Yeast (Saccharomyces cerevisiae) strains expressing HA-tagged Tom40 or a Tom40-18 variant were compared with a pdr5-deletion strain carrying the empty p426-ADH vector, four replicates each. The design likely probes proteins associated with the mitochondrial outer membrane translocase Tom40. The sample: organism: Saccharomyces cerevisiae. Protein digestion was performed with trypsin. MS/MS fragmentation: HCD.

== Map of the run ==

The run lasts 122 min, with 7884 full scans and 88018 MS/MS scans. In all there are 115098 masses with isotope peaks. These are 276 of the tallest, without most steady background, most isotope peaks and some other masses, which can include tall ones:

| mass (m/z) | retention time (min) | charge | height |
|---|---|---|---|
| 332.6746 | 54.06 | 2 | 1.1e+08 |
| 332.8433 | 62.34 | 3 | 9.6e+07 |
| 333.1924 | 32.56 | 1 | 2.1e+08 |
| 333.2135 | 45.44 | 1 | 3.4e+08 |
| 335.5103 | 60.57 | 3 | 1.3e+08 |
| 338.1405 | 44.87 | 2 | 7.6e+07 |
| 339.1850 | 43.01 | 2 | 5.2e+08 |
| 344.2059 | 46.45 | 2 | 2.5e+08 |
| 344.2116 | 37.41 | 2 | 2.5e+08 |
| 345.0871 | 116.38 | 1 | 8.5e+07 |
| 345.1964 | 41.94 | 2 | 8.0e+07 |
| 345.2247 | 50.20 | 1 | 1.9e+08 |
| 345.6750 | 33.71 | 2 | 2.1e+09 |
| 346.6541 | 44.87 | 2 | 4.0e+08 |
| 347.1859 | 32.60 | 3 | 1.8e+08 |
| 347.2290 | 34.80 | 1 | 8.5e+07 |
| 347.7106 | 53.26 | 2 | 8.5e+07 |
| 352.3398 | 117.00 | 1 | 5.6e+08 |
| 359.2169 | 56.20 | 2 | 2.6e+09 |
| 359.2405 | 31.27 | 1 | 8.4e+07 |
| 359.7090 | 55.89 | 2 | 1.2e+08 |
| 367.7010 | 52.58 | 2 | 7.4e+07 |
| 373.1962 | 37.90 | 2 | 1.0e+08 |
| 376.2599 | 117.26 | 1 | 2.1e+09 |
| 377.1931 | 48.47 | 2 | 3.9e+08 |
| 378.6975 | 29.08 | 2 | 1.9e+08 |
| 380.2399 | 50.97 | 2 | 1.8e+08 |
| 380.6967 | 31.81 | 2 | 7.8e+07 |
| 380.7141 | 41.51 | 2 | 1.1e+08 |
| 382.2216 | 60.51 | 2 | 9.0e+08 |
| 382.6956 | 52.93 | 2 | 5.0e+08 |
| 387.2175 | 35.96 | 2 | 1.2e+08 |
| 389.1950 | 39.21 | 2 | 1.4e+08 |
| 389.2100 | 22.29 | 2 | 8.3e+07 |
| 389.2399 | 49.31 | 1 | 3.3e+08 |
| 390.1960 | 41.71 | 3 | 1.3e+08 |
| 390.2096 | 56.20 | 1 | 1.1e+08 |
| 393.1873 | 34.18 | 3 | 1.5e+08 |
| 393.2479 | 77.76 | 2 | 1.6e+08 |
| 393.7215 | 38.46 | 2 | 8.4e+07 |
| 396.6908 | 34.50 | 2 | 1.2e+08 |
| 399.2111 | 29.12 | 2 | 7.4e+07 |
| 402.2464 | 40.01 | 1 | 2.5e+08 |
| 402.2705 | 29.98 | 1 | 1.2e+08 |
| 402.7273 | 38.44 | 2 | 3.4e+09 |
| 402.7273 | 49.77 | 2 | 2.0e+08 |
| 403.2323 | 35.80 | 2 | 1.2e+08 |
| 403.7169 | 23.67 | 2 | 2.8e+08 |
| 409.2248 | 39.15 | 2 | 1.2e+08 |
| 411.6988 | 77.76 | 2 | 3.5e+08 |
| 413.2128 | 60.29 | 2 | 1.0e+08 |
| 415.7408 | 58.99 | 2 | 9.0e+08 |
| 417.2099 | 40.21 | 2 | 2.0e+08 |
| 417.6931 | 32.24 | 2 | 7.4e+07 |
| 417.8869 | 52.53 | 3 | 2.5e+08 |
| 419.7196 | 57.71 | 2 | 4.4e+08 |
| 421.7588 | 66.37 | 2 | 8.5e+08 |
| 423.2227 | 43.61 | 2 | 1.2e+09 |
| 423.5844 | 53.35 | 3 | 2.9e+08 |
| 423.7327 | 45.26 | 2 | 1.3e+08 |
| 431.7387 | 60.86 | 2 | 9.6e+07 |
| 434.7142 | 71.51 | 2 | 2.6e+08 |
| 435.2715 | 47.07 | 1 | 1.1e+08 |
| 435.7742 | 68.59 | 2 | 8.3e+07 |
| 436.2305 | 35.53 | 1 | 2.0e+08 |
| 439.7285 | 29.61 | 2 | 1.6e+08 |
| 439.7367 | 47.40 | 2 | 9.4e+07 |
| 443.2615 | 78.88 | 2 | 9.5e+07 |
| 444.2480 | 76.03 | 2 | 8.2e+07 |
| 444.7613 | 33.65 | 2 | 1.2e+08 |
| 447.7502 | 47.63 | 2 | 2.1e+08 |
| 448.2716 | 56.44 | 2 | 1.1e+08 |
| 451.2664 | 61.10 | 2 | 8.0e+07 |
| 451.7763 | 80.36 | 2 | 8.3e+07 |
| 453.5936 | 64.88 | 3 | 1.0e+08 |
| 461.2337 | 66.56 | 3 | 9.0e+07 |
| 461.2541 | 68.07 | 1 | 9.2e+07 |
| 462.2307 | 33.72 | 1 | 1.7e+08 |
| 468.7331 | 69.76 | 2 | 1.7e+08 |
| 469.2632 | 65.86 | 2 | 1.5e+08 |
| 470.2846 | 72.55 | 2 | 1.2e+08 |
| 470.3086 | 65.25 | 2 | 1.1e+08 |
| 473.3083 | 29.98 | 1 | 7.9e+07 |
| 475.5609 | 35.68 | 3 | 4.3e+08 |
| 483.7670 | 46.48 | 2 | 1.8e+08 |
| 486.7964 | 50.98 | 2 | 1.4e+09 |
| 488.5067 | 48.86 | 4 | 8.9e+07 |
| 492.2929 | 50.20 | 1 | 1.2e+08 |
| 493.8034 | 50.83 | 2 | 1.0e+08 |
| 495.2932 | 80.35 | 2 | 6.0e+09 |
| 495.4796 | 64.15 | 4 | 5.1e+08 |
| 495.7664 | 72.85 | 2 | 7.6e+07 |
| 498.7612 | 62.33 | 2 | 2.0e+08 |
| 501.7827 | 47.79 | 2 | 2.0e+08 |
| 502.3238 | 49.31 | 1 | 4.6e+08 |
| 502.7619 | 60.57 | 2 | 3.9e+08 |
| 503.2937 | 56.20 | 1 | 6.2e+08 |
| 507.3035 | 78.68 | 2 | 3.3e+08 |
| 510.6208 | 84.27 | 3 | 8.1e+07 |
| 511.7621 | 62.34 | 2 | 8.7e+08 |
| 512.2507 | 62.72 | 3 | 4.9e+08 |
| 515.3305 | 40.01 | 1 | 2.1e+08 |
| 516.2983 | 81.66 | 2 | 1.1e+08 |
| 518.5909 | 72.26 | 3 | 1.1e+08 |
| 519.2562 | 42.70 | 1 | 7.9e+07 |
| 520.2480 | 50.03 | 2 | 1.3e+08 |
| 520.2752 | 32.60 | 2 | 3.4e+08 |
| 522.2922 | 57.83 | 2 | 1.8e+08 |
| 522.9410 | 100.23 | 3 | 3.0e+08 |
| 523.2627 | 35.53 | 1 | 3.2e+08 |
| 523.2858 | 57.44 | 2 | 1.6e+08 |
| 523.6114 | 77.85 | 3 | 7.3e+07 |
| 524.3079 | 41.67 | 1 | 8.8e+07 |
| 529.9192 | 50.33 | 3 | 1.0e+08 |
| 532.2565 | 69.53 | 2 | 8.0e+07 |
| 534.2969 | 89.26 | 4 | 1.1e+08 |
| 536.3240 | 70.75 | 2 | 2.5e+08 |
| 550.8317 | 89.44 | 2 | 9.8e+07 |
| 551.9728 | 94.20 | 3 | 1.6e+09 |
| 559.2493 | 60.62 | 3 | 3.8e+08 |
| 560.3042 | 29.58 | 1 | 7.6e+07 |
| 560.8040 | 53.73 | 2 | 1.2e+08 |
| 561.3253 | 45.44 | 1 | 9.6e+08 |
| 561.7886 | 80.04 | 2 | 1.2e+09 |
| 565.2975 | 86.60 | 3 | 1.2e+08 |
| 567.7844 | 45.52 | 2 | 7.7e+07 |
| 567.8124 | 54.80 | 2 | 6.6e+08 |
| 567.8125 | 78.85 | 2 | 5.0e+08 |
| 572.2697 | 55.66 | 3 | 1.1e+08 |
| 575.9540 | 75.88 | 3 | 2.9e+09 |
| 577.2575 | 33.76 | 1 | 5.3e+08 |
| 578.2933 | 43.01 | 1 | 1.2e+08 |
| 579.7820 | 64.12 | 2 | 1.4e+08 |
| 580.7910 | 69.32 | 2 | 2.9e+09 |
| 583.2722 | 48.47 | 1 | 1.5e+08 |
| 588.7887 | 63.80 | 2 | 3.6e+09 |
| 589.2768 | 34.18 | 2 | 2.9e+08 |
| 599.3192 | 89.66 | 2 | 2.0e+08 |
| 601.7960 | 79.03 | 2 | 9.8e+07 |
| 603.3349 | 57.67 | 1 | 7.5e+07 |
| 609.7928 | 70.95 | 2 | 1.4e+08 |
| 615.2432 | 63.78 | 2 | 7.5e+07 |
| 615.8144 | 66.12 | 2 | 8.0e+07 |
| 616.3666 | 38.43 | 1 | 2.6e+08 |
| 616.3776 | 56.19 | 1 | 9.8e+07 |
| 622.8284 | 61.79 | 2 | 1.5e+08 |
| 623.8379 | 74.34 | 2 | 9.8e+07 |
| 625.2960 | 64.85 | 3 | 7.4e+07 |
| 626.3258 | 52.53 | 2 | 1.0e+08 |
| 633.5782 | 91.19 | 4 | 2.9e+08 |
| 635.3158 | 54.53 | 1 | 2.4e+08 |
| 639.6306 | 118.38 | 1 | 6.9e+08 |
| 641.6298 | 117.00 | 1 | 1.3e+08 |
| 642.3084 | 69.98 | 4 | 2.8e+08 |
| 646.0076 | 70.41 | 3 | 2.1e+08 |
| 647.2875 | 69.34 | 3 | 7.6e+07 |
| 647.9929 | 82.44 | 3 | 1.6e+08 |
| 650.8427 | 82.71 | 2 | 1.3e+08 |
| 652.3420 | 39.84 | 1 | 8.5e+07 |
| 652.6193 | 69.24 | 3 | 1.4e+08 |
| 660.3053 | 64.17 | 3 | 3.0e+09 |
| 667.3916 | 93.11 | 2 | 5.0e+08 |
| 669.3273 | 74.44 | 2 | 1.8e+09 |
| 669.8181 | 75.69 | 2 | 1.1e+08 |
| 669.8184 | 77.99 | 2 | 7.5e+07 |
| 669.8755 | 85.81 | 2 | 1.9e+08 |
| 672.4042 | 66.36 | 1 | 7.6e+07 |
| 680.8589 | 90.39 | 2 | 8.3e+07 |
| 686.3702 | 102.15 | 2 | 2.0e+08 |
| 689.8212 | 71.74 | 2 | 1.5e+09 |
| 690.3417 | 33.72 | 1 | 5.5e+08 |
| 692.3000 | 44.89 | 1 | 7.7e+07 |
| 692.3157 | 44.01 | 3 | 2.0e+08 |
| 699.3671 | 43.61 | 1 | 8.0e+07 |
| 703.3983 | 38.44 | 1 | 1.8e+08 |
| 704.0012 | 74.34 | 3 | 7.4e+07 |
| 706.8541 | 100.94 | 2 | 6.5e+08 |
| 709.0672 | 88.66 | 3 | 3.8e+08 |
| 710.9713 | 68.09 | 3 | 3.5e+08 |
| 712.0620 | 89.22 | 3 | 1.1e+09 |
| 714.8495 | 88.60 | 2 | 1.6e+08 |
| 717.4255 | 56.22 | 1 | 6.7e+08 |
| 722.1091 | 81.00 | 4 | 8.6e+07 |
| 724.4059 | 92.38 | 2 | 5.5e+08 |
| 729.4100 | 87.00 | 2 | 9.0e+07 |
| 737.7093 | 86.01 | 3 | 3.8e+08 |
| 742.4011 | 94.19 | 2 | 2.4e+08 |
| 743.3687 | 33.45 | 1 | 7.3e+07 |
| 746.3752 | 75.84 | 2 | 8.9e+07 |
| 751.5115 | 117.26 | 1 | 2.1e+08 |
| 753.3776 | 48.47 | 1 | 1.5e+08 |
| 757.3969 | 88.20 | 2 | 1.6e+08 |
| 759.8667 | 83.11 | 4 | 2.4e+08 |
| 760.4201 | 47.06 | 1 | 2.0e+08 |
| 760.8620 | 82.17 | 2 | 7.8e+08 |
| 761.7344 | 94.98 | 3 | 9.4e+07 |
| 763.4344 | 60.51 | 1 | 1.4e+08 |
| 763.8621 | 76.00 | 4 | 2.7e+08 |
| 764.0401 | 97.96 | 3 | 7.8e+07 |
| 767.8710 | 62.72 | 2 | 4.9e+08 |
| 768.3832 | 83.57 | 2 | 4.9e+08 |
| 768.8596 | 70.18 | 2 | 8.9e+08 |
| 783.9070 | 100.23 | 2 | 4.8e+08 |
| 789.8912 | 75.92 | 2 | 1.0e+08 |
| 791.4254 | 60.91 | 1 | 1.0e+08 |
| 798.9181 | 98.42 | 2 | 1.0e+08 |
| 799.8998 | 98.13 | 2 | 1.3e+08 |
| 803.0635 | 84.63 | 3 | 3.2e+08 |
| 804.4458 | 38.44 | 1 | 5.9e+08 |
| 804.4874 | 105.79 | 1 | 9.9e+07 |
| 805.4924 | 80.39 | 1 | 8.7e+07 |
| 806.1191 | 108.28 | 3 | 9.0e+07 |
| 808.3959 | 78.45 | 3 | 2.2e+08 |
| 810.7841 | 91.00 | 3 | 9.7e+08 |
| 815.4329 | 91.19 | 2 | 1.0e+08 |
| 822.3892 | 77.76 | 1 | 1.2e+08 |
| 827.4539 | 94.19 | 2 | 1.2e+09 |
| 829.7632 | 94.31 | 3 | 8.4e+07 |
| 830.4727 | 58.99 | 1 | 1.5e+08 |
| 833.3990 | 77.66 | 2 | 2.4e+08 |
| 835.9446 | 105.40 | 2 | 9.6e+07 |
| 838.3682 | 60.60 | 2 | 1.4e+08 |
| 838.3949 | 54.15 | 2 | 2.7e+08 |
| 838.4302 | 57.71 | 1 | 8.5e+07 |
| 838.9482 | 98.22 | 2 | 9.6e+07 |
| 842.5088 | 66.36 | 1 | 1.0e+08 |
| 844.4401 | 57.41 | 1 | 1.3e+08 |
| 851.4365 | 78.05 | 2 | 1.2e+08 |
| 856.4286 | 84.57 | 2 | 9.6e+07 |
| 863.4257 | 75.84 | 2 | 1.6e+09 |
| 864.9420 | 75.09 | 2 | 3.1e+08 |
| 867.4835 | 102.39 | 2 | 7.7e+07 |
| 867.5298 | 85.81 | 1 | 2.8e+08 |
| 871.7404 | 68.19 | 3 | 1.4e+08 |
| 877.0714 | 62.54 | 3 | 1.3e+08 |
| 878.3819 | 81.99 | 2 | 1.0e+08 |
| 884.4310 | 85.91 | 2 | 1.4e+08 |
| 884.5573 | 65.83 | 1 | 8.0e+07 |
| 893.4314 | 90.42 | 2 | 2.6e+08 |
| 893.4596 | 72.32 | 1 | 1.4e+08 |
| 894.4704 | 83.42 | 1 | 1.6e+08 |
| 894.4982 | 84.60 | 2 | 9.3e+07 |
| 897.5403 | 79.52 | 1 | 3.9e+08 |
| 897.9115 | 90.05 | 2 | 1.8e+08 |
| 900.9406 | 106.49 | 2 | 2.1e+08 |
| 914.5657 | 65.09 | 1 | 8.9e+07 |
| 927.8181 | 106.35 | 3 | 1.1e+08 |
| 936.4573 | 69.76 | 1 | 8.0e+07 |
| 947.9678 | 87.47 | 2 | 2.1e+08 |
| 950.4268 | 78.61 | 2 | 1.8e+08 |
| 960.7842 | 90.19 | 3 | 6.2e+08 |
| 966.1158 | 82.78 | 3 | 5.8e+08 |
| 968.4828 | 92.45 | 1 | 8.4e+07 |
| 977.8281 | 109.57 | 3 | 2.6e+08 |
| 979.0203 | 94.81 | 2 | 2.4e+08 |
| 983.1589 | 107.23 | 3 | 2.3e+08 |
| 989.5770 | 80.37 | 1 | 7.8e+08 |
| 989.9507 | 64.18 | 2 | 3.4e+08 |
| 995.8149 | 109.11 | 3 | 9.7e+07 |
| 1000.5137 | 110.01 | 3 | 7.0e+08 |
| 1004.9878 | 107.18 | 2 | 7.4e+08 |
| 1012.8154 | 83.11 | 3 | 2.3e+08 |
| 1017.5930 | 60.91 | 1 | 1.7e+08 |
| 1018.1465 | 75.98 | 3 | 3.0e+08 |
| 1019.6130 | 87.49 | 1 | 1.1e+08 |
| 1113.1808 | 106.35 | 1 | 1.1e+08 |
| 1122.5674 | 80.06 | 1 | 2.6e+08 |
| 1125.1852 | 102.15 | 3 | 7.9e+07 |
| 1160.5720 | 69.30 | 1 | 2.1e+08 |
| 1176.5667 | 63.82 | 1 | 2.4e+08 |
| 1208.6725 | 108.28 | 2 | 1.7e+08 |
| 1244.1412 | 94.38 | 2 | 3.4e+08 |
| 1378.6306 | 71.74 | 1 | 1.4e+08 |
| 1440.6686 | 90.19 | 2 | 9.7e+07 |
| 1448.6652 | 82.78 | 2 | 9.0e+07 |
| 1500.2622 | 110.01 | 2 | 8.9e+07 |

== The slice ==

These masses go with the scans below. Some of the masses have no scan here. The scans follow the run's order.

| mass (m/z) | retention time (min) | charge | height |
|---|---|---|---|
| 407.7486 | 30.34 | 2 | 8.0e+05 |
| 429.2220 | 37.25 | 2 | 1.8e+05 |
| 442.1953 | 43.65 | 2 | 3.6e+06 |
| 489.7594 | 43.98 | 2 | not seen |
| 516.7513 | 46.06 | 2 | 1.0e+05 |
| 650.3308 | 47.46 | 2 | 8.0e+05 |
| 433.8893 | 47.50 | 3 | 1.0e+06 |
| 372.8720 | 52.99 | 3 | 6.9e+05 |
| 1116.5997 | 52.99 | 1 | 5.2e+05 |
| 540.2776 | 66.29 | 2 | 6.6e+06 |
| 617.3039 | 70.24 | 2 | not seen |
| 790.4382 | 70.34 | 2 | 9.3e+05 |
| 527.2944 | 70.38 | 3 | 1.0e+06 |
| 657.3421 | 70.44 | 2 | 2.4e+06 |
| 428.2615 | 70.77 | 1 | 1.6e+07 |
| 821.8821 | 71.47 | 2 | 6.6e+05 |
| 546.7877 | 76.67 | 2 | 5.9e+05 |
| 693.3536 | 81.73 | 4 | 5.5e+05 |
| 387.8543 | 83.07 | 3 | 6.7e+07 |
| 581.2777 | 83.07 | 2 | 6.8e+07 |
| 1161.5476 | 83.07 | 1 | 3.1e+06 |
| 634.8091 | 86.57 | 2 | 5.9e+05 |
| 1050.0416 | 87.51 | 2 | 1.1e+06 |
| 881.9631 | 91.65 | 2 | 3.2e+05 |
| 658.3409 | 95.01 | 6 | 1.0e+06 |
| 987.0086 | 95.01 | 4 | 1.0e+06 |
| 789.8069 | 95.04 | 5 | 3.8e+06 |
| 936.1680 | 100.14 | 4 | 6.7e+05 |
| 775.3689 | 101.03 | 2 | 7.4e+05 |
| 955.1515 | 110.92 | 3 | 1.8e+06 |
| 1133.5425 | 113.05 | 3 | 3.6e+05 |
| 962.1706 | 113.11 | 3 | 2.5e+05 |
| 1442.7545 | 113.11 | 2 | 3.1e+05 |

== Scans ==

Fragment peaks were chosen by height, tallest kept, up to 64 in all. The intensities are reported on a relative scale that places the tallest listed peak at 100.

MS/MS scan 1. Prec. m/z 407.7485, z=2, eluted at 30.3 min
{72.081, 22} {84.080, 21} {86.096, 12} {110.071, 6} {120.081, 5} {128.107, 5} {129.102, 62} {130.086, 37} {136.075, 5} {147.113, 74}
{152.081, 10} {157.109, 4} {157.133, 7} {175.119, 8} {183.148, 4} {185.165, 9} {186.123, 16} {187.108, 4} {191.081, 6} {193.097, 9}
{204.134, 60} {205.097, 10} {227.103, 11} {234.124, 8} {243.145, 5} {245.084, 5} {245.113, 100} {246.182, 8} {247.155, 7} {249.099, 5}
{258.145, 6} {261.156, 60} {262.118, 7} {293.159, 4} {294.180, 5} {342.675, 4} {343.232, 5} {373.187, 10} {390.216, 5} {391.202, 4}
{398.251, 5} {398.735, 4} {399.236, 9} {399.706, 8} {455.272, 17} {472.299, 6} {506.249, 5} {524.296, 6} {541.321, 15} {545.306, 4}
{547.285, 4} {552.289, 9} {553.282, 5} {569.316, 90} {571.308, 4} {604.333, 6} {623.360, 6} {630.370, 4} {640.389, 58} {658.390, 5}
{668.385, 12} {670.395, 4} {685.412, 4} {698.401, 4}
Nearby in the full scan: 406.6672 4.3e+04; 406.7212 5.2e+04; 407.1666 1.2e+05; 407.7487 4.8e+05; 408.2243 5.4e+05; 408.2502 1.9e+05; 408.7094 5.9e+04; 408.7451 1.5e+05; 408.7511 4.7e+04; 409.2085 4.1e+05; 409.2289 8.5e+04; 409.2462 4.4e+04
What each peak is: y1+ +K at 147.113 | y2+ +V at 246.182 | y6+ at 545.306 | y7+ +I at 658.390 | b4+ at 398.251 | b5+ +G at 455.272 | b6+ +N at 569.316 | b7+ +V at 668.385 | y1-H2O+ at 129.102 | y1-NH3+ at 130.086 | b6-NH3+ at 552.289 | a6+ at 541.321 | a7+ at 640.389 | parent-NH3++ at 399.236 | V immonium at 72.081 | K-NH3 immonium at 84.080 | L/I immonium at 86.096
Candidate peptides: {"RIAGGNVK": "99%"}

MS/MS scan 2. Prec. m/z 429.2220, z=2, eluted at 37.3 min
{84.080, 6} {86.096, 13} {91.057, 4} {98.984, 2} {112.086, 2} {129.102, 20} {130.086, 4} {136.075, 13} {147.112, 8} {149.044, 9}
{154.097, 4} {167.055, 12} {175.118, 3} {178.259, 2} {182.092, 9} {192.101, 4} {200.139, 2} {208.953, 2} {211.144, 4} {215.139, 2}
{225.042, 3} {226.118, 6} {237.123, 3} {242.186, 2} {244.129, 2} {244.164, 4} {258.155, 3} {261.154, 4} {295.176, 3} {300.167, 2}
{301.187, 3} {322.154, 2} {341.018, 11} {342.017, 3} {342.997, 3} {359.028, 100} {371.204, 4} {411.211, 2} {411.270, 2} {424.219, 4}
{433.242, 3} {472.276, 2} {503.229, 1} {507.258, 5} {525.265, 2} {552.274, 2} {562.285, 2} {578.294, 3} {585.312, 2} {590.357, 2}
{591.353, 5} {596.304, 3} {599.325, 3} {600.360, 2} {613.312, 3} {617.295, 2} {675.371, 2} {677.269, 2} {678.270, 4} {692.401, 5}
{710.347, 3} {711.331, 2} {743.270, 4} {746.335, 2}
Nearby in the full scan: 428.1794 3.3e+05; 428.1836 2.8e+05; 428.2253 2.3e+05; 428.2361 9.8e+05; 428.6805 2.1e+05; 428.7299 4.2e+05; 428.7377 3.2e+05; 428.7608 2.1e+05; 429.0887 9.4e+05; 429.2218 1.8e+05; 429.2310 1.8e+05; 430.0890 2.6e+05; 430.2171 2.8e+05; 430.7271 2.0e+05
What each peak is: y1+ +K at 147.112 | y2+ +N at 261.154 | y4+ +TA at 433.242 | y5+ +E at 562.285 | y6+ +I at 675.371 | b7+ at 711.331 | y1-H2O+ at 129.102 | y1-NH3+ at 130.086 | y2-NH3+ at 244.129 | K-NH3 immonium at 84.080 | L/I immonium at 86.096
Candidate peptides: {"(-17.03)-QAIETANK": "90%"}

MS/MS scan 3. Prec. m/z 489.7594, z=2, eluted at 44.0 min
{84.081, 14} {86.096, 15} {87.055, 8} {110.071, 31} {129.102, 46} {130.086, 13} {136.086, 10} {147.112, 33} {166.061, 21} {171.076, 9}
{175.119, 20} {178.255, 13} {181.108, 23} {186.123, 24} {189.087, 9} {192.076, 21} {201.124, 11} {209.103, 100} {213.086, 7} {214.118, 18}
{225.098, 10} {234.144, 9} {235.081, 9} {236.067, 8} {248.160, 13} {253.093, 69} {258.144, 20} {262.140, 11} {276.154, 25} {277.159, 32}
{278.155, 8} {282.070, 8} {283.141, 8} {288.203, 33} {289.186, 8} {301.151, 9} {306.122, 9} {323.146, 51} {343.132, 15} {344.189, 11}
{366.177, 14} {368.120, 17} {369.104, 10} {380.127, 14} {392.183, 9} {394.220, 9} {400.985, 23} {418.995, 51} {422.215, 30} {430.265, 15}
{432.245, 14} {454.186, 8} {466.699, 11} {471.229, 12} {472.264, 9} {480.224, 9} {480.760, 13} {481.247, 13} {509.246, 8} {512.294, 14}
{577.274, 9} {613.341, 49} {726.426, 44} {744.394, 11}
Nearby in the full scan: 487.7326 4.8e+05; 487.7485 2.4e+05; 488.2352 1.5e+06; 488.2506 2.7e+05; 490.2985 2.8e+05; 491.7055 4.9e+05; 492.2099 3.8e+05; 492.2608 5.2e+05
What each peak is: y1+ +R at 175.119 | y2+ +L at 288.203 | y4+ +SH at 512.294 | y5+ +T at 613.341 | y6+ +I at 726.426 | y7++ +H at 432.245 | b2+ +DH at 253.093 | b3+ +I at 366.177 | b2-H2O+ at 235.081 | a2+ at 225.098 | parent-NH3++ at 481.247 | L/I immonium at 86.096 | H immonium at 110.071
Candidate peptides: {"DHITSHLR": "99%"}

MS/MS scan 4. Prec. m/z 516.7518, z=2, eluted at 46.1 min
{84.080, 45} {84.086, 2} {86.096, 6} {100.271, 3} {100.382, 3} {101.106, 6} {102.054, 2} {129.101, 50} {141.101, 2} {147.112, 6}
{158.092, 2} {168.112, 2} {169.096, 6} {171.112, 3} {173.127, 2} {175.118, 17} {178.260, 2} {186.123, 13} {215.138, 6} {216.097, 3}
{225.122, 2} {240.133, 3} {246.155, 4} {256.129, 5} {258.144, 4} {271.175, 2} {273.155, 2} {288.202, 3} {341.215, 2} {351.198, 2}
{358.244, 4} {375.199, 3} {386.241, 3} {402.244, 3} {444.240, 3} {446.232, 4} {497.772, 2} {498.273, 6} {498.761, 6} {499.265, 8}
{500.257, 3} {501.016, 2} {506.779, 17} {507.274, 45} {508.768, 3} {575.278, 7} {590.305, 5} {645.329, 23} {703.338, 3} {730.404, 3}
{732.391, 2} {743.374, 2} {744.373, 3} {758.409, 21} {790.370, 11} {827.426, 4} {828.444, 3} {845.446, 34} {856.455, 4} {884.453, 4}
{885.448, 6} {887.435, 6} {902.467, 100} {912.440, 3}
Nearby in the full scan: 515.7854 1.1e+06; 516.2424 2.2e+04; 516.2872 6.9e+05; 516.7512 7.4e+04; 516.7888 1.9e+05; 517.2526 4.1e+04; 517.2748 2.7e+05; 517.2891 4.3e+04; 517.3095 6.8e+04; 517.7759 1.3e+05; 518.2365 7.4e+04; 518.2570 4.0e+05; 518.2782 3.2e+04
What each peak is: y1+ +R at 175.118 | y2+ +A at 246.155 | y3+ +E at 375.199 | y4+ +A at 446.232 | y5+ +E at 575.278 | y6+ +Q at 703.338 | y7+ +S at 790.370 | y1-NH3+ at 158.092 | y8-H2O+ at 885.448 | b2-H2O+ at 225.122 | a1+ at 102.054 | a2+ at 215.138 | L/I immonium at 86.096
Candidate peptides: {"ELSQEAEAR": "90%"}

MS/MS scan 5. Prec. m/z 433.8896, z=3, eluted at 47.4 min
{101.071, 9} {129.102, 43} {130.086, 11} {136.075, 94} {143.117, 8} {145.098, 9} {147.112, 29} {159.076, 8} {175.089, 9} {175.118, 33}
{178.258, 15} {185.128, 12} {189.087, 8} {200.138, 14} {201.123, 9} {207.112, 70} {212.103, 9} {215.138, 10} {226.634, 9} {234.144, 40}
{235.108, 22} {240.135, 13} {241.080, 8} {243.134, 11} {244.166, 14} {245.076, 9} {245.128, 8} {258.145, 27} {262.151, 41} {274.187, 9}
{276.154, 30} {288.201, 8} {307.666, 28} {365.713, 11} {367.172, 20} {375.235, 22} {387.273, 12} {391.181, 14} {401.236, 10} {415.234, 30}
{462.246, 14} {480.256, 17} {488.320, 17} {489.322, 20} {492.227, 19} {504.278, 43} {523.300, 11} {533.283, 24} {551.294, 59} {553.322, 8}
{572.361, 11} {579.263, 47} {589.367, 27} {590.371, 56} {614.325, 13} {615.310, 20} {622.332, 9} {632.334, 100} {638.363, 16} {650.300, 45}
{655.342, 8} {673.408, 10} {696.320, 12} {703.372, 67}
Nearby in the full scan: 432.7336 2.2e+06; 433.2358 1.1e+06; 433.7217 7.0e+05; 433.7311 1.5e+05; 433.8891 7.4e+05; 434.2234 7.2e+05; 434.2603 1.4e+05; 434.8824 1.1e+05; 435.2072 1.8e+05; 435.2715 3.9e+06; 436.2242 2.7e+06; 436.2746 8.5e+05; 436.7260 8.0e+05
What each peak is: y1+ +K at 147.112 | y2+ +E at 276.154 | y3+ +D at 391.181 | y4+ +T at 492.227 | y5+ +S at 579.263 | y6+ +A at 650.300 | b4+ at 367.172 | b5+ +I at 480.256 | b6+ +A at 551.294 | y1-H2O+ at 129.102 | y1-NH3+ at 130.086 | y2-H2O+ at 258.145 | b5-H2O+ at 462.246 | b6-H2O+ at 533.283 | a2+ at 101.071 | a6+ at 523.300
Candidate peptides: {"GAHTIAVASTDEK": "99%"}

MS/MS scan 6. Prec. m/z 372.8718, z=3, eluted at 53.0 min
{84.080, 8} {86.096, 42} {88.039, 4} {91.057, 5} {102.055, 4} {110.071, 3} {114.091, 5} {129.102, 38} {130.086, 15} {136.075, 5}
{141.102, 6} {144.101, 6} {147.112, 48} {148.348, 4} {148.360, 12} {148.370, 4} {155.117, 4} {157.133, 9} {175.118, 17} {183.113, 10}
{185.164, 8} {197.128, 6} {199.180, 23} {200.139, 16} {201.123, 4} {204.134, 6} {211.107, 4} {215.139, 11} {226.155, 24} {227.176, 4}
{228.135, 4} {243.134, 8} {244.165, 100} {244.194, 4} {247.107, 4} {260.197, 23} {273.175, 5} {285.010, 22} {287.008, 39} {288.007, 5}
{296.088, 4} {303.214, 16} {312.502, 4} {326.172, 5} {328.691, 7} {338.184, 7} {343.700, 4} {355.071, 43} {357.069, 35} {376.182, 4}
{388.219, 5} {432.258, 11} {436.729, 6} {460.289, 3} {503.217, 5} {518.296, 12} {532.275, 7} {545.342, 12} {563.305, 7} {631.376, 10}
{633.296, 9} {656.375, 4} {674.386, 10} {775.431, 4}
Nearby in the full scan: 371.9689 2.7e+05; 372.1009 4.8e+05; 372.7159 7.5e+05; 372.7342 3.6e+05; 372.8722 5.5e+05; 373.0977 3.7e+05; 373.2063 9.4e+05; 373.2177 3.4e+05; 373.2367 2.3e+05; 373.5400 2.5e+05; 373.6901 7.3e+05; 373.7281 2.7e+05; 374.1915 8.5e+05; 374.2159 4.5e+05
What each peak is: y1+ +R at 175.118 | y2+ +K at 303.214 | y3+ +E at 432.258 | y4+ +I at 545.342 | y4++ at 273.175 | y5+ +E at 674.386 | y6+ +T at 775.431 | y6++ at 388.219 | b2+ +NL at 228.135 | y5-H2O+ at 656.375 | y5-H2O++ at 328.691 | y7-NH3++ at 436.729 | b2-NH3+ at 211.107 | a2+ at 200.139 | K-NH3 immonium at 84.080 | L/I immonium at 86.096 | E immonium at 102.055
Candidate peptides: {"NLNTEIEKR": "99%"}

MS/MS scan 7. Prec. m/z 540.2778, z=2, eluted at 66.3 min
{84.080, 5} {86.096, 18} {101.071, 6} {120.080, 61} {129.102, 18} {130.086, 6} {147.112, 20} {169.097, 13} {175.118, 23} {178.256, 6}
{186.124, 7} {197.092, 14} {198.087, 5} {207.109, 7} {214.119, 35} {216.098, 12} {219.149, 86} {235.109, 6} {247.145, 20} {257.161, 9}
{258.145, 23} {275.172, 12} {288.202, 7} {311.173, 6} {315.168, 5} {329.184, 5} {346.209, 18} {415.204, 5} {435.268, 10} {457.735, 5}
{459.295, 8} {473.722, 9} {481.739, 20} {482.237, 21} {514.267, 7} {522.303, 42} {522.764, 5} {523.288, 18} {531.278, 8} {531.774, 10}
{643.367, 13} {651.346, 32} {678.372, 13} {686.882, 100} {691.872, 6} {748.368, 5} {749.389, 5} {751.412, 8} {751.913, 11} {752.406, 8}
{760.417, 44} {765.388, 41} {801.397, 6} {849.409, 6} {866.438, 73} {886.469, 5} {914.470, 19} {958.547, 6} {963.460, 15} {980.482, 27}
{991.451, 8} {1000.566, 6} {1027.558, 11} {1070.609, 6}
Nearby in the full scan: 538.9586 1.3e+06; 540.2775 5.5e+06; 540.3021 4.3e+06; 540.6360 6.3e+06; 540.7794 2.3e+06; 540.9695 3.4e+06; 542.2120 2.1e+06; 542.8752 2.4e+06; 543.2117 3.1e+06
What each peak is: y1+ +R at 175.118 | y2+ +I at 288.202 | y3+ +F at 435.268 | y4+ +S at 522.303 | y5+ +E at 651.346 | y6+ +N at 765.388 | y7+ +T at 866.438 | y8+ +N at 980.482 | b2+ +VN at 214.119 | b3+ +T at 315.168 | y6-NH3+ at 748.368 | y7-NH3+ at 849.409 | y8-NH3+ at 963.460 | y8-H2O++ at 481.739 | b2-NH3+ at 197.092 | a2+ at 186.124 | parent-H2O++ at 531.278 | internal NT-H2O at 198.087 | internal NT at 216.098 | internal SF at 235.109 | L/I immonium at 86.096 | F immonium at 120.080 | y8-H2O++ 13C at 482.237
Candidate peptides: {"VNTNESFIR": "99%"}

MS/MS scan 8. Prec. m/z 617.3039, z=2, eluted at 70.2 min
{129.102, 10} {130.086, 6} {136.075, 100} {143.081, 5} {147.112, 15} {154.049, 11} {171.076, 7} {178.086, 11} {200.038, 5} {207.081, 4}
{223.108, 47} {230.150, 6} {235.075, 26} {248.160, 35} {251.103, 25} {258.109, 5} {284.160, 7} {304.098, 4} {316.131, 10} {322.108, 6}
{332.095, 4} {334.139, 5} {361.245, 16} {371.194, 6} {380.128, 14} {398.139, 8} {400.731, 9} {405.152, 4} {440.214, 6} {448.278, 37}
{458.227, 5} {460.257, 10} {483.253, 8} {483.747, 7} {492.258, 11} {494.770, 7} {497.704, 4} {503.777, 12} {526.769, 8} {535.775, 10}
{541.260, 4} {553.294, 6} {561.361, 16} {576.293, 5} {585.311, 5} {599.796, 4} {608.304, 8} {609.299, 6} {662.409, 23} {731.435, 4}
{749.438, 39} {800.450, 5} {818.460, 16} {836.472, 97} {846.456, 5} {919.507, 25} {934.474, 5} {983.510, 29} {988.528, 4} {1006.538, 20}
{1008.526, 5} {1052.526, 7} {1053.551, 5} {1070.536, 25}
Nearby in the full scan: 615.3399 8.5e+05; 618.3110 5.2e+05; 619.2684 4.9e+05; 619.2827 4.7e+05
What each peak is: y1+ +K at 147.112 | y2+ +T at 248.160 | y3+ +L at 361.245 | y4+ +S at 448.278 | y5+ +L at 561.361 | y6+ +T at 662.409 | y7+ +S at 749.438 | y8+ +S at 836.472 | y9+ +M(+15.99) at 983.510 | y9++ at 492.258 | y10+ +S at 1070.536 | y10++ at 535.775 | b2+ +YS at 251.103 | b3+ +M(+15.99) at 398.139 | y1-H2O+ at 129.102 | y1-NH3+ at 130.086 | y2-H2O+ at 230.150 | y7-H2O+ at 731.435 | y8-H2O+ at 818.460 | y9-CH4SO+ at 919.507 | y9-CH4SO++ at 460.257 | y9-H2O++ at 483.253 | y9-NH3++ at 483.747 | y10-CH4SO+ at 1006.538 | y10-H2O+ at 1052.526 | y10-CH4SO++ at 503.777 | y10-H2O++ at 526.769 | b3-CH4SO+ at 334.139 | b3-H2O+ at 380.128 | a2+ at 223.108 | parent-H2O++ at 608.304 | internal SM(+15.99)-CO at 207.081 | internal SM(+15.99) at 235.075 | internal SM(+15.99)S-H2O at 304.098 | internal SM(+15.99)S at 322.108 | Y immonium at 136.075
Candidate peptides: {"YSM(+15.99)SSTLSLTK": "99%"}

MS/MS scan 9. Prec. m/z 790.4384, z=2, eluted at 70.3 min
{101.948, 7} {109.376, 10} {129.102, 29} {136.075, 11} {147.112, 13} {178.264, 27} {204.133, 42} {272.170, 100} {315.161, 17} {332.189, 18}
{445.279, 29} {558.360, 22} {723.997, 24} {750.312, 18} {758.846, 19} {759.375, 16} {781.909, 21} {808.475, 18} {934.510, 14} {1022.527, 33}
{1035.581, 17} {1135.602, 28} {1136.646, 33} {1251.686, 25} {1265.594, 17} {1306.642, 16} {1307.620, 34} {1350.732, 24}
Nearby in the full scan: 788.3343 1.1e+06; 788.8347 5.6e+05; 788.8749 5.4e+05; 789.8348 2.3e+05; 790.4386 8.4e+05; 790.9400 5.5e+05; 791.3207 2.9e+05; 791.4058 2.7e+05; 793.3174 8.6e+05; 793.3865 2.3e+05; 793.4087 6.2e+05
What each peak is: y1+ +K at 147.112 | y2+ +G at 204.133 | y3+ +Q at 332.189 | y4+ +L at 445.279 | y5+ +I at 558.360 | y9+ at 1035.581 | y10+ +T at 1136.646 | y12+ +VD at 1350.732 | b9+ at 1022.527 | b10+ +I at 1135.602 | y1-H2O+ at 129.102 | y3-NH3+ at 315.161 | Y immonium at 136.075
Candidate peptides: {"KTVDTTNYVILQGK": "99%"}

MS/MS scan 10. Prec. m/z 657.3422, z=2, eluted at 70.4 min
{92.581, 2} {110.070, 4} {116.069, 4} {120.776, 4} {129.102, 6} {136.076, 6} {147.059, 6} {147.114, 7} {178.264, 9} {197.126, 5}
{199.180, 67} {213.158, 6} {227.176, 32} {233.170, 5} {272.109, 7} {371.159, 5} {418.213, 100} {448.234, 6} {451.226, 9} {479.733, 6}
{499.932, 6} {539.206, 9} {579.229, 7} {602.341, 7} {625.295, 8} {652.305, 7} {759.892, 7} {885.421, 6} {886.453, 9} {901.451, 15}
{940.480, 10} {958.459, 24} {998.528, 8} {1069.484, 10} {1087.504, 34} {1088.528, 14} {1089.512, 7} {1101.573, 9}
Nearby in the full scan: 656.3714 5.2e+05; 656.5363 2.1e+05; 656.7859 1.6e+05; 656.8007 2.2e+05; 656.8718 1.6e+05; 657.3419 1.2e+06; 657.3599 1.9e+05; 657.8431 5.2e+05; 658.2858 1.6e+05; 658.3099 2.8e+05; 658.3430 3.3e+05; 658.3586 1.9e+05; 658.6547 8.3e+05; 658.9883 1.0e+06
What each peak is: y1+ +K at 147.114 | y3+ +PC[+71.0371] at 418.213 | y5+ +AI at 602.341 | y8+ +PSD at 901.451 | y8++ at 451.226 | y9+ +G at 958.459 | y9++ at 479.733 | y10+ +E at 1087.504 | b2+ +LI at 227.176 | y1-H2O+ at 129.102 | y10-H2O+ at 1069.484 | a2+ at 199.180 | internal EGPS at 371.159
Candidate peptides: {"LIEGPSDAIPC[+71.0371]K": "90%"}

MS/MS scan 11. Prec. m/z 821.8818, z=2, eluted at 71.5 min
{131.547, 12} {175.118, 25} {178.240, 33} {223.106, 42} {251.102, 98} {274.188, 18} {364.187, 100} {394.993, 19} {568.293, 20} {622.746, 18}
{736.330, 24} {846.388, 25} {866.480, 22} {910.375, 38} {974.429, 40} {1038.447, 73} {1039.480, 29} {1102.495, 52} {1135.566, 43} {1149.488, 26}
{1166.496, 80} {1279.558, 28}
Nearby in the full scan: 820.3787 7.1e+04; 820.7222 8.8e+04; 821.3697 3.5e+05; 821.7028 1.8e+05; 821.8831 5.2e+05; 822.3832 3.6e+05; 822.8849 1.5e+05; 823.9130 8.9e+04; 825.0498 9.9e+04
What each peak is: y1+ +R at 175.118 | y2+ +V at 274.188 | y6+ at 736.330 | y7+ +C[+71.0371] at 910.375 | y8+ +Q at 1038.447 | y9+ +Q at 1166.496 | b2+ +SY at 251.102 | b3+ +L at 364.187 | y9-CH4SO+ at 1102.495 | a2+ at 223.106
Candidate peptides: {"SYLIQQC[+71.0371]GM[+15.9949]EEVR": "90%"}

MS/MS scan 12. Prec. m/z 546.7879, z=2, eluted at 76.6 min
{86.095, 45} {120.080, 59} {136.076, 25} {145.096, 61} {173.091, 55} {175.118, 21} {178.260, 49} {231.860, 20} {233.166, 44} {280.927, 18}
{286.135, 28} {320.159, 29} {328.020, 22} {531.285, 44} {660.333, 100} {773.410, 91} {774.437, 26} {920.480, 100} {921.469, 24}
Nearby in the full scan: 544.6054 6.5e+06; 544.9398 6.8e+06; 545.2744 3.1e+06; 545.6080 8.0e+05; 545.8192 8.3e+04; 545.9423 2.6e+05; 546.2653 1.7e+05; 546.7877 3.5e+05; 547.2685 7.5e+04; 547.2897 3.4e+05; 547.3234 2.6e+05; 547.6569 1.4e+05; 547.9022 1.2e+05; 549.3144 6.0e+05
What each peak is: y1+ +R at 175.118 | y4+ +EVQ at 531.285 | y5+ +E at 660.333 | y6+ +L at 773.410 | y7+ +F at 920.480 | b2+ +TA at 173.091 | b3+ +F at 320.159 | a2+ at 145.096 | L/I immonium at 86.095 | F immonium at 120.080
Candidate peptides: {"TAFLEEVQR": "99%"}

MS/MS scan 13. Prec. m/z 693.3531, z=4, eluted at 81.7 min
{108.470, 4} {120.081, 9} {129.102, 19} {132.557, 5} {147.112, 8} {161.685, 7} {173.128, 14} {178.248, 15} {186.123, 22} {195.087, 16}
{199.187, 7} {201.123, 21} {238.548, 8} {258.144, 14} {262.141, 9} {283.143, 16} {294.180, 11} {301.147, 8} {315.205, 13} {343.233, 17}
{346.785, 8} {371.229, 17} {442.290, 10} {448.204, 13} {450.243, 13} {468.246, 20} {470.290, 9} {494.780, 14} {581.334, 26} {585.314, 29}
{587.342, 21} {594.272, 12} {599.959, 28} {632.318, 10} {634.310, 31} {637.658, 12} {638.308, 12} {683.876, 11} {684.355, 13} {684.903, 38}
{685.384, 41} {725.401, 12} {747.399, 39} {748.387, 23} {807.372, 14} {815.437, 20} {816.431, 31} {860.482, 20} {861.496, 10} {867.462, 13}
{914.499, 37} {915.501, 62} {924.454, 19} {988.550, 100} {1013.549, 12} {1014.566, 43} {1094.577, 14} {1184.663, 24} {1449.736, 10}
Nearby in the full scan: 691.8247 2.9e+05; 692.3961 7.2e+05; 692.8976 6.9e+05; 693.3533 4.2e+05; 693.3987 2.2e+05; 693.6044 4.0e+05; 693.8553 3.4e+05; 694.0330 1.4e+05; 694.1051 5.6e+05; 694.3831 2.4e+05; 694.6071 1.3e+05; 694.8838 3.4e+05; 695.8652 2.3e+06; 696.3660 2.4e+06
What each peak is: y1+ +K at 147.112 | y2+ +D at 262.141 | y4+ +GE at 448.204 | y6+ +SV at 634.310 | y7+ +I at 747.399 | y8+ +I at 860.482 | y13++ at 725.401 | y15++ +FH at 867.462 | b2+ +GH at 195.087 | b16+++ at 599.959 | b17+++ +L at 637.658 | y16-NH3++ at 915.501 | F immonium at 120.081
Candidate peptides: {"GHTNNVDSVIFHPHQNLIISVGEDK": "90%"}

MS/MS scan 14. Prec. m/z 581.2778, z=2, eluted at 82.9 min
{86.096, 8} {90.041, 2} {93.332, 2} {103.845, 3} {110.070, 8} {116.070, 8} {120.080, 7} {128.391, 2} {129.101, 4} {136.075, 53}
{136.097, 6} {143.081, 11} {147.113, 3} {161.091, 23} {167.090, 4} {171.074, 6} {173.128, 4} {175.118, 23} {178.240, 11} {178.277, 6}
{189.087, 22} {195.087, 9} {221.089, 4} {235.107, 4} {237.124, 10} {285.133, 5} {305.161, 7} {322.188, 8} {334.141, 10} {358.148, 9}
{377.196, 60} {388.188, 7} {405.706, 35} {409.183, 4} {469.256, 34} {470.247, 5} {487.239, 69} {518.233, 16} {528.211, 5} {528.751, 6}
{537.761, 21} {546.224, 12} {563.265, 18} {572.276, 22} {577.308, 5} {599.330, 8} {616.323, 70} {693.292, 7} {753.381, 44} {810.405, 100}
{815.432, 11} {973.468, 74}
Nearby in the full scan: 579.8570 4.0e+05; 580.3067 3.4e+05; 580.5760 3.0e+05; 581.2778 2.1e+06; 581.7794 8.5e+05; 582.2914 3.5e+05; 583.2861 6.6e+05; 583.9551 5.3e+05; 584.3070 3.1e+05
What each peak is: y1+ +R at 175.118 | y2+ +F at 322.188 | y3+ +F at 469.256 | y4+ +F at 616.323 | y5+ +H at 753.381 | y5++ at 377.196 | y6+ +G at 810.405 | y6++ at 405.706 | y7+ +Y at 973.468 | y7++ at 487.239 | y8++ +T at 537.761 | b2+ +ST at 189.087 | b5+ +YGH at 546.224 | b6+ +F at 693.292 | y2-NH3+ at 305.161 | y8-H2O++ at 528.751 | b2-H2O+ at 171.074 | b3-H2O+ at 334.141 | a2+ at 161.091 | a5+ at 518.233 | parent-H2O++ at 572.276 | internal GH at 195.087 | internal HF at 285.133 | internal YGH at 358.148 | H immonium at 110.070 | F immonium at 120.080 | Y immonium at 136.075
Candidate peptides: {"STYGHFFFR": "99%"}

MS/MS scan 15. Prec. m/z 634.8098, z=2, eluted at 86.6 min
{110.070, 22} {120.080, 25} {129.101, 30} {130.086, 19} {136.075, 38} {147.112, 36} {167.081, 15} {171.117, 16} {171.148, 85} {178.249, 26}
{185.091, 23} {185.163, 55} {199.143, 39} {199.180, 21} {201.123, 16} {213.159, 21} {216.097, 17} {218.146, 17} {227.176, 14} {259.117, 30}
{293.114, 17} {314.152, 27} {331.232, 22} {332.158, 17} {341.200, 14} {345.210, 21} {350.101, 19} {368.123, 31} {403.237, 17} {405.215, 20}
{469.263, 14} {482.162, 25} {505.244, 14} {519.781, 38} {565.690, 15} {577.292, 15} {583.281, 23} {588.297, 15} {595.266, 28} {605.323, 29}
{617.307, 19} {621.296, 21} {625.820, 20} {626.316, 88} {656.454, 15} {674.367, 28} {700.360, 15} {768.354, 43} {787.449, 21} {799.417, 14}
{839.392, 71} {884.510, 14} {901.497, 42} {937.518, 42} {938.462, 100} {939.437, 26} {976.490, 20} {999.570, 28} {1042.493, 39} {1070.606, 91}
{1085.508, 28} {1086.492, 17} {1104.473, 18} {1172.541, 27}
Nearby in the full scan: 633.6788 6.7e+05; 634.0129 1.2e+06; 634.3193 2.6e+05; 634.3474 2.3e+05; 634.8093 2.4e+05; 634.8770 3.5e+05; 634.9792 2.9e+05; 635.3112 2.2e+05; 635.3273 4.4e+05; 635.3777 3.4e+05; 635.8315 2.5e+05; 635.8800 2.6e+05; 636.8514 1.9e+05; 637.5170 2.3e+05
What each peak is: y1+ +K at 147.112 | y2+ +A at 218.146 | y3+ +L at 331.232 | y6+ +VED at 674.367 | y7+ +L at 787.449 | y8+ +N at 901.497 | y9++ +H at 519.781 | y10++ +D at 577.292 | b3+ +DDH at 368.123 | b4+ +N at 482.162 | y1-H2O+ at 129.101 | y1-NH3+ at 130.086 | y2-NH3+ at 201.123 | b3-H2O+ at 350.101 | b10-H2O+ at 1104.473 | H immonium at 110.070
Candidate peptides: {"DDHNLVEDLAK": "99%"}

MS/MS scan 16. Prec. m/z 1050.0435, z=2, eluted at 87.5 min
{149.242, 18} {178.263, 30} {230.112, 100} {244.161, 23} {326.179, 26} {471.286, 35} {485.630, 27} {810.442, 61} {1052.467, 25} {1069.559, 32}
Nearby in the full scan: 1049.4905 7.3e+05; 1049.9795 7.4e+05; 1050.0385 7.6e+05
What each peak is: y4+ at 471.286 | y7+ +PQN at 810.442 | y10+ +SAT at 1069.559
Candidate peptides: {"VTFPIDQDISATPQNPNLK as its M+1 isotope": "60%"}

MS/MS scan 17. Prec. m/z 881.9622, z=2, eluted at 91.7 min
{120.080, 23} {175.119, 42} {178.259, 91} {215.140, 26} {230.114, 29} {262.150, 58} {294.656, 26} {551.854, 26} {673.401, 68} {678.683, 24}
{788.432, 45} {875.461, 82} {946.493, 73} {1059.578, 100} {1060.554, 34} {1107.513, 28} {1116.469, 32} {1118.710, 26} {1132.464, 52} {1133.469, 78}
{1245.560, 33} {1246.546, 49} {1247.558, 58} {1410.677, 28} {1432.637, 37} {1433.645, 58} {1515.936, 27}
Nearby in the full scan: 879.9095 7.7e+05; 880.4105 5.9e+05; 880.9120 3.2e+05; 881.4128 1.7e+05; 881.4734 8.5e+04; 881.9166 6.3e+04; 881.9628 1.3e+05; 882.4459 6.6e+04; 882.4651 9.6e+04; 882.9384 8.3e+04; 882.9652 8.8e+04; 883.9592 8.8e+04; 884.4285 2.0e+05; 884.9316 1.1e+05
What each peak is: y1+ +R at 175.119 | y6+ at 673.401 | y7+ +N(+0.98) at 788.432 | y8+ +S at 875.461 | y9+ +A at 946.493 | y10+ +L at 1059.578
Candidate peptides: {"TSLSDSLLASN(+0.98)GIISQR": "90%"}

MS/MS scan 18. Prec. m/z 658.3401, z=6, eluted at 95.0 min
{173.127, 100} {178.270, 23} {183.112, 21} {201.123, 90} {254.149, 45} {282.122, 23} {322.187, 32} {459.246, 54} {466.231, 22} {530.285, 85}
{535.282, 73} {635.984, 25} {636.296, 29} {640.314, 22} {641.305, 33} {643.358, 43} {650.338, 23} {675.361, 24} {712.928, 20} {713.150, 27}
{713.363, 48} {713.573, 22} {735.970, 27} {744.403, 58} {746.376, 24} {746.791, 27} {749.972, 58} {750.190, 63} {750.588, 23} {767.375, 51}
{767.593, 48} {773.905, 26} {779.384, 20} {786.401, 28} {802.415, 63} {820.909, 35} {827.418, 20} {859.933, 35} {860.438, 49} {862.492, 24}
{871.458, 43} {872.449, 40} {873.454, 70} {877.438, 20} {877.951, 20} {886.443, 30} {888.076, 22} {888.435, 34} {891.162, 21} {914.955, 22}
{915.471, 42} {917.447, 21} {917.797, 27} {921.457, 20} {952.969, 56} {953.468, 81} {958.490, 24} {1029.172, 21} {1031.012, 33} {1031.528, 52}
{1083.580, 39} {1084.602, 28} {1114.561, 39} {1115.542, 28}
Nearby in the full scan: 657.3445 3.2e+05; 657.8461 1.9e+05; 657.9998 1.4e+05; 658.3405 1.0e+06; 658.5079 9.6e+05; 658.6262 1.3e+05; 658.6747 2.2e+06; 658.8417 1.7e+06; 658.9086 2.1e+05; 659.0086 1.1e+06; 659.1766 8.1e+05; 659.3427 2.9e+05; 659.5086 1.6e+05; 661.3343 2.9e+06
What each peak is: y2+ +FR at 322.187 | y3+ +H at 459.246 | y4+ +A at 530.285 | y5+ +L at 643.358 | y6+ +T at 744.403 | y7+ +E at 873.454 | y9+ +PI at 1083.580 | y13++ at 773.905 | y14++ +G at 802.415 | y14+++ at 535.282 | y15++ +D at 859.933 | y17++ +GE at 952.969 | y19++ +GV at 1031.012 | b2+ +LS at 201.123 | b9+ at 862.492 | b17++ at 886.443 | b2-H2O+ at 183.112 | b3-H2O+ at 254.149 | b17-H2O++ at 877.438 | a2+ at 173.127 | y15++ 13C at 860.438 | y17++ 13C at 953.468
Candidate peptides: {"LSALSGHPVIWVATHDSIGVGEDGPTHQPIETLAHFR": "90%"}

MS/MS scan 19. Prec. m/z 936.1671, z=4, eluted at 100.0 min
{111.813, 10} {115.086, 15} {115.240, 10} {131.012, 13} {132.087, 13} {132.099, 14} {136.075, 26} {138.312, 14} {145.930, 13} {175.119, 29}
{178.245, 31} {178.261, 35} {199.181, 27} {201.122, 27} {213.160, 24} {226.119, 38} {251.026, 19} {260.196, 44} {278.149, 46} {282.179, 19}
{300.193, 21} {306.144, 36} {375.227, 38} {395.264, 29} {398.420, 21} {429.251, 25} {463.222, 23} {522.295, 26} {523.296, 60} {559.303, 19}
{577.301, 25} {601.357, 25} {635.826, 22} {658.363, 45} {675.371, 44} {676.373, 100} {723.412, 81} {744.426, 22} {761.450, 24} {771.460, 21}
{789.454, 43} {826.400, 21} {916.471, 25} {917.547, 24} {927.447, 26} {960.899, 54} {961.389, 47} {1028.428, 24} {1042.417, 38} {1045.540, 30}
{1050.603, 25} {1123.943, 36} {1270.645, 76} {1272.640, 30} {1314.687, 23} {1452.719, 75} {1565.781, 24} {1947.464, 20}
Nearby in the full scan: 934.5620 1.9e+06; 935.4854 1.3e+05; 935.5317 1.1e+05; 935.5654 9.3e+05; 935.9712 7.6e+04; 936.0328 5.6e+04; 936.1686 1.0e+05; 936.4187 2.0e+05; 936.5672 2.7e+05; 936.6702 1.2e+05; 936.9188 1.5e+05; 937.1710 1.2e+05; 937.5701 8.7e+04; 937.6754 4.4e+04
What each peak is: y1+ +R at 175.119 | y5+ at 601.357 | y7+ +WE at 916.471 | y8+ +E at 1045.540 | y10+ +PQ at 1270.645 | y10++ at 635.826 | b16++ at 960.899 | b17++ +Y at 1042.417 | b18++ +Y at 1123.943 | a2+ at 199.181 | Y immonium at 136.075
Candidate peptides: {"LIESIENDEHHEDEDDYYPQPQEWEAELLR": "90%"}

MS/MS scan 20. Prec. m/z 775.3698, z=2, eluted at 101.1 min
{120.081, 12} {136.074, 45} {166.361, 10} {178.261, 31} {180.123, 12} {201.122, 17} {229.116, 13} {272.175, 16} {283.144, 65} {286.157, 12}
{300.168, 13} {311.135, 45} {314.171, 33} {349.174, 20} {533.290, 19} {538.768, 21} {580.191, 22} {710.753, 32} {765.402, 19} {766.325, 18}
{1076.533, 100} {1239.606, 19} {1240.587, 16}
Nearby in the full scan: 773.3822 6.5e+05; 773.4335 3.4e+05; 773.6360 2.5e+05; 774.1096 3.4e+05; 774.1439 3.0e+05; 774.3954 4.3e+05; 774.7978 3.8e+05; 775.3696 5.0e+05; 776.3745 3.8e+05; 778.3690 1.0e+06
What each peak is: y6+ at 765.402 | y9+ +PDV at 1076.533 | y9++ at 538.768 | y10+ +Y at 1239.606 | b2+ +YF at 311.135 | a2+ at 283.144 | F immonium at 120.081 | Y immonium at 136.074
Candidate peptides: {"YFYPDVNDFTLR": "90%"}

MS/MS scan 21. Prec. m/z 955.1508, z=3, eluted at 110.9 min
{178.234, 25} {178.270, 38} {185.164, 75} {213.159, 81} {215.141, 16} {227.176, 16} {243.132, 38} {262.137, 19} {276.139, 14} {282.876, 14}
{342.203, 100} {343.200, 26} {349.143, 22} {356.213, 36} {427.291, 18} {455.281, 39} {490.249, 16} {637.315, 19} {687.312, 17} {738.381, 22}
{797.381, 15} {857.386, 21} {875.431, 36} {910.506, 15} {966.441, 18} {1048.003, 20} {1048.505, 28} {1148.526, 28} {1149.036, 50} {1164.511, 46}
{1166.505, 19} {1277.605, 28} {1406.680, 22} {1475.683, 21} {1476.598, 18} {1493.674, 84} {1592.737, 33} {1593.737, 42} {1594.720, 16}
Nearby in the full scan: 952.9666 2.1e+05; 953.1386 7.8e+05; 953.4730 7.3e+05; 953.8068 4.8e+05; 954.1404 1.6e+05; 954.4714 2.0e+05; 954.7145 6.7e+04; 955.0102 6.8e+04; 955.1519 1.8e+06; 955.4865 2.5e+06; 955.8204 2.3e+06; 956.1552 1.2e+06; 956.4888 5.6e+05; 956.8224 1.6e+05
What each peak is: y2+ +DK at 262.137 | y4+ +VE at 490.249 | y5+ +F at 637.315 | y6+ +T at 738.381 | y7+ +H at 875.431 | y10+ +SSD at 1164.511 | y11+ +I at 1277.605 | y13+ +SE at 1493.674 | y14+ +V at 1592.737 | y18++ at 1048.003 | y20++ +SN at 1148.526 | b2+ +VL at 213.159 | b3+ +E at 342.203 | b4+ +L at 455.281 | y13-H2O+ at 1475.683 | a2+ at 185.164 | a4+ at 427.291 | internal LL at 227.176 | internal LE at 243.132 | y18++ 13C at 1048.505 | y20++ 13C at 1149.036 | y14+ 13C at 1593.737
Candidate peptides: {"VLELLSNFQNLVSEISSDHTFVEDK": "99%"}

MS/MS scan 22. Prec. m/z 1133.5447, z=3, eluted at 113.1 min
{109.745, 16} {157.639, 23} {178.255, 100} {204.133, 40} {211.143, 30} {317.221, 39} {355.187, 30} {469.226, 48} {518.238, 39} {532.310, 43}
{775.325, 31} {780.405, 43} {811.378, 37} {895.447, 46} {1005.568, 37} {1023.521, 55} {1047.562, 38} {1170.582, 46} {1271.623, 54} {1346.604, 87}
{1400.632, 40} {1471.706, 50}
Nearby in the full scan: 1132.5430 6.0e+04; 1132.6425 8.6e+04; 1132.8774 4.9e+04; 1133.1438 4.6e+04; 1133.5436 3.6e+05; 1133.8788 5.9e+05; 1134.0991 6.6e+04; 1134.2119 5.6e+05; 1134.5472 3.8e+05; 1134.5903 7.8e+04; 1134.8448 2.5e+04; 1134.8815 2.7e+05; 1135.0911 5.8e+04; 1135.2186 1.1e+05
What each peak is: y2+ +GK at 204.133 | y3+ +L at 317.221 | y6+ +SGA at 532.310 | y9+ +DTF at 895.447 | y10+ +Q at 1023.521 | y11+ +F at 1170.582 | y12+ +T at 1271.623 | y14+ +AE at 1471.706 | b12+ at 1346.604 | internal PL at 211.143 | internal PLEE at 469.226
Candidate peptides: {"EFGTTPEKPEETPLEELAETFQDTFSGALGK": "90%"}

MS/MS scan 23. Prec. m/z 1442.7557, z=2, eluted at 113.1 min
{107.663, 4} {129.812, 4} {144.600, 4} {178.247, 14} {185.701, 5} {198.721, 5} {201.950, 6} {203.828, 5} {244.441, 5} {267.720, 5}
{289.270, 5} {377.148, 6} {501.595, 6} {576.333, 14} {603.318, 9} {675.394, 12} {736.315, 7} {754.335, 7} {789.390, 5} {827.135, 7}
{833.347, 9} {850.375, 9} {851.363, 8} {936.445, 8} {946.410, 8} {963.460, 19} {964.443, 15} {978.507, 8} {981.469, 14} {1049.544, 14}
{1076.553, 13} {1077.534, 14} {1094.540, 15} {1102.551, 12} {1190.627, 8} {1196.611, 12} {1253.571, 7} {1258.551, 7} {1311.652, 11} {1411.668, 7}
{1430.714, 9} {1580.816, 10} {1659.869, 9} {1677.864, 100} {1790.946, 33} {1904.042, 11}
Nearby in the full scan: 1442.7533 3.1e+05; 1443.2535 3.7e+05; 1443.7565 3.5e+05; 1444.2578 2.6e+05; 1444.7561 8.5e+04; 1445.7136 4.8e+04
What each peak is: y5+ at 576.333 | y6+ +V at 675.394 | y9+ +SSE at 978.507 | y10+ +A at 1049.544 | y11+ +F at 1196.611 | y12+ +D at 1311.652 | y15+ +GLV at 1580.816 | y16+ +P at 1677.864 | y17+ +L at 1790.946 | y18+ +I at 1904.042 | b9+ at 981.469 | b10+ +I at 1094.540 | y16-H2O+ at 1659.869 | b8-H2O+ at 850.375 | b8-NH3+ at 851.363 | b9-H2O+ at 963.460 | b9-NH3+ at 964.443 | b10-NH3+ at 1077.534
Candidate peptides: {"GGLTYNDFLILPGLVDFASSEVSLQTK": "90%"}

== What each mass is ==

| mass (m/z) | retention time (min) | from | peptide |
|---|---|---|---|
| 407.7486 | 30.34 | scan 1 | RIAGGNVK |
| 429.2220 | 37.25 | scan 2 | (-17.03)-QAIETANK |
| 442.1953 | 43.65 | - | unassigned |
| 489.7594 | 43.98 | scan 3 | DHITSHLR |
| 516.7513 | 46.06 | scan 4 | ELSQEAEAR |
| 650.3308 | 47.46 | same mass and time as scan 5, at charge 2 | GAHTIAVASTDEK |
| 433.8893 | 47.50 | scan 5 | GAHTIAVASTDEK |
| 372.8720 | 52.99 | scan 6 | NLNTEIEKR |
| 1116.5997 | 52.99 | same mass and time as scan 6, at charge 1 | NLNTEIEKR |
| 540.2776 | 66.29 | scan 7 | VNTNESFIR |
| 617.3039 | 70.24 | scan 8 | YSM(+15.99)SSTLSLTK |
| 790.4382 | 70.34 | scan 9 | KTVDTTNYVILQGK |
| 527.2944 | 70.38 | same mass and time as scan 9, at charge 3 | KTVDTTNYVILQGK |
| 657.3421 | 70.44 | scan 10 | LIEGPSDAIPC[+71.0371]K |
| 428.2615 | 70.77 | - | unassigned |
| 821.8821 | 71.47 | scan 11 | SYLIQQC[+71.0371]GM[+15.9949]EEVR |
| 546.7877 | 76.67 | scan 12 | TAFLEEVQR |
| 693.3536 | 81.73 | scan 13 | GHTNNVDSVIFHPHQNLIISVGEDK |
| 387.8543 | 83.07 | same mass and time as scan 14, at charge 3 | STYGHFFFR |
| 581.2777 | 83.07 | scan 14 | STYGHFFFR |
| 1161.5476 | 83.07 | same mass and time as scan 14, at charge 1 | STYGHFFFR |
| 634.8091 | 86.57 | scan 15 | DDHNLVEDLAK |
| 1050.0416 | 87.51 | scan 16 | VTFPIDQDISATPQNPNLK as its M+1 isotope (uncertain) |
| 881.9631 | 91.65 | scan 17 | TSLSDSLLASN(+0.98)GIISQR |
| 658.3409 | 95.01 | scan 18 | LSALSGHPVIWVATHDSIGVGEDGPTHQPIETLAHFR |
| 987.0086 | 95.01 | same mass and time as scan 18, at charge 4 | LSALSGHPVIWVATHDSIGVGEDGPTHQPIETLAHFR |
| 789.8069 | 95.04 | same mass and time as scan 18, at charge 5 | LSALSGHPVIWVATHDSIGVGEDGPTHQPIETLAHFR |
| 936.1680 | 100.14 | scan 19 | LIESIENDEHHEDEDDYYPQPQEWEAELLR |
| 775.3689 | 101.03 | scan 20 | YFYPDVNDFTLR |
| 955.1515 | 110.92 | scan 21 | VLELLSNFQNLVSEISSDHTFVEDK |
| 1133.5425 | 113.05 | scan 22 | EFGTTPEKPEETPLEELAETFQDTFSGALGK |
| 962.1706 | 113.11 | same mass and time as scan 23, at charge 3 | GGLTYNDFLILPGLVDFASSEVSLQTK |
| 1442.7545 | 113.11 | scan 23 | GGLTYNDFLILPGLVDFASSEVSLQTK |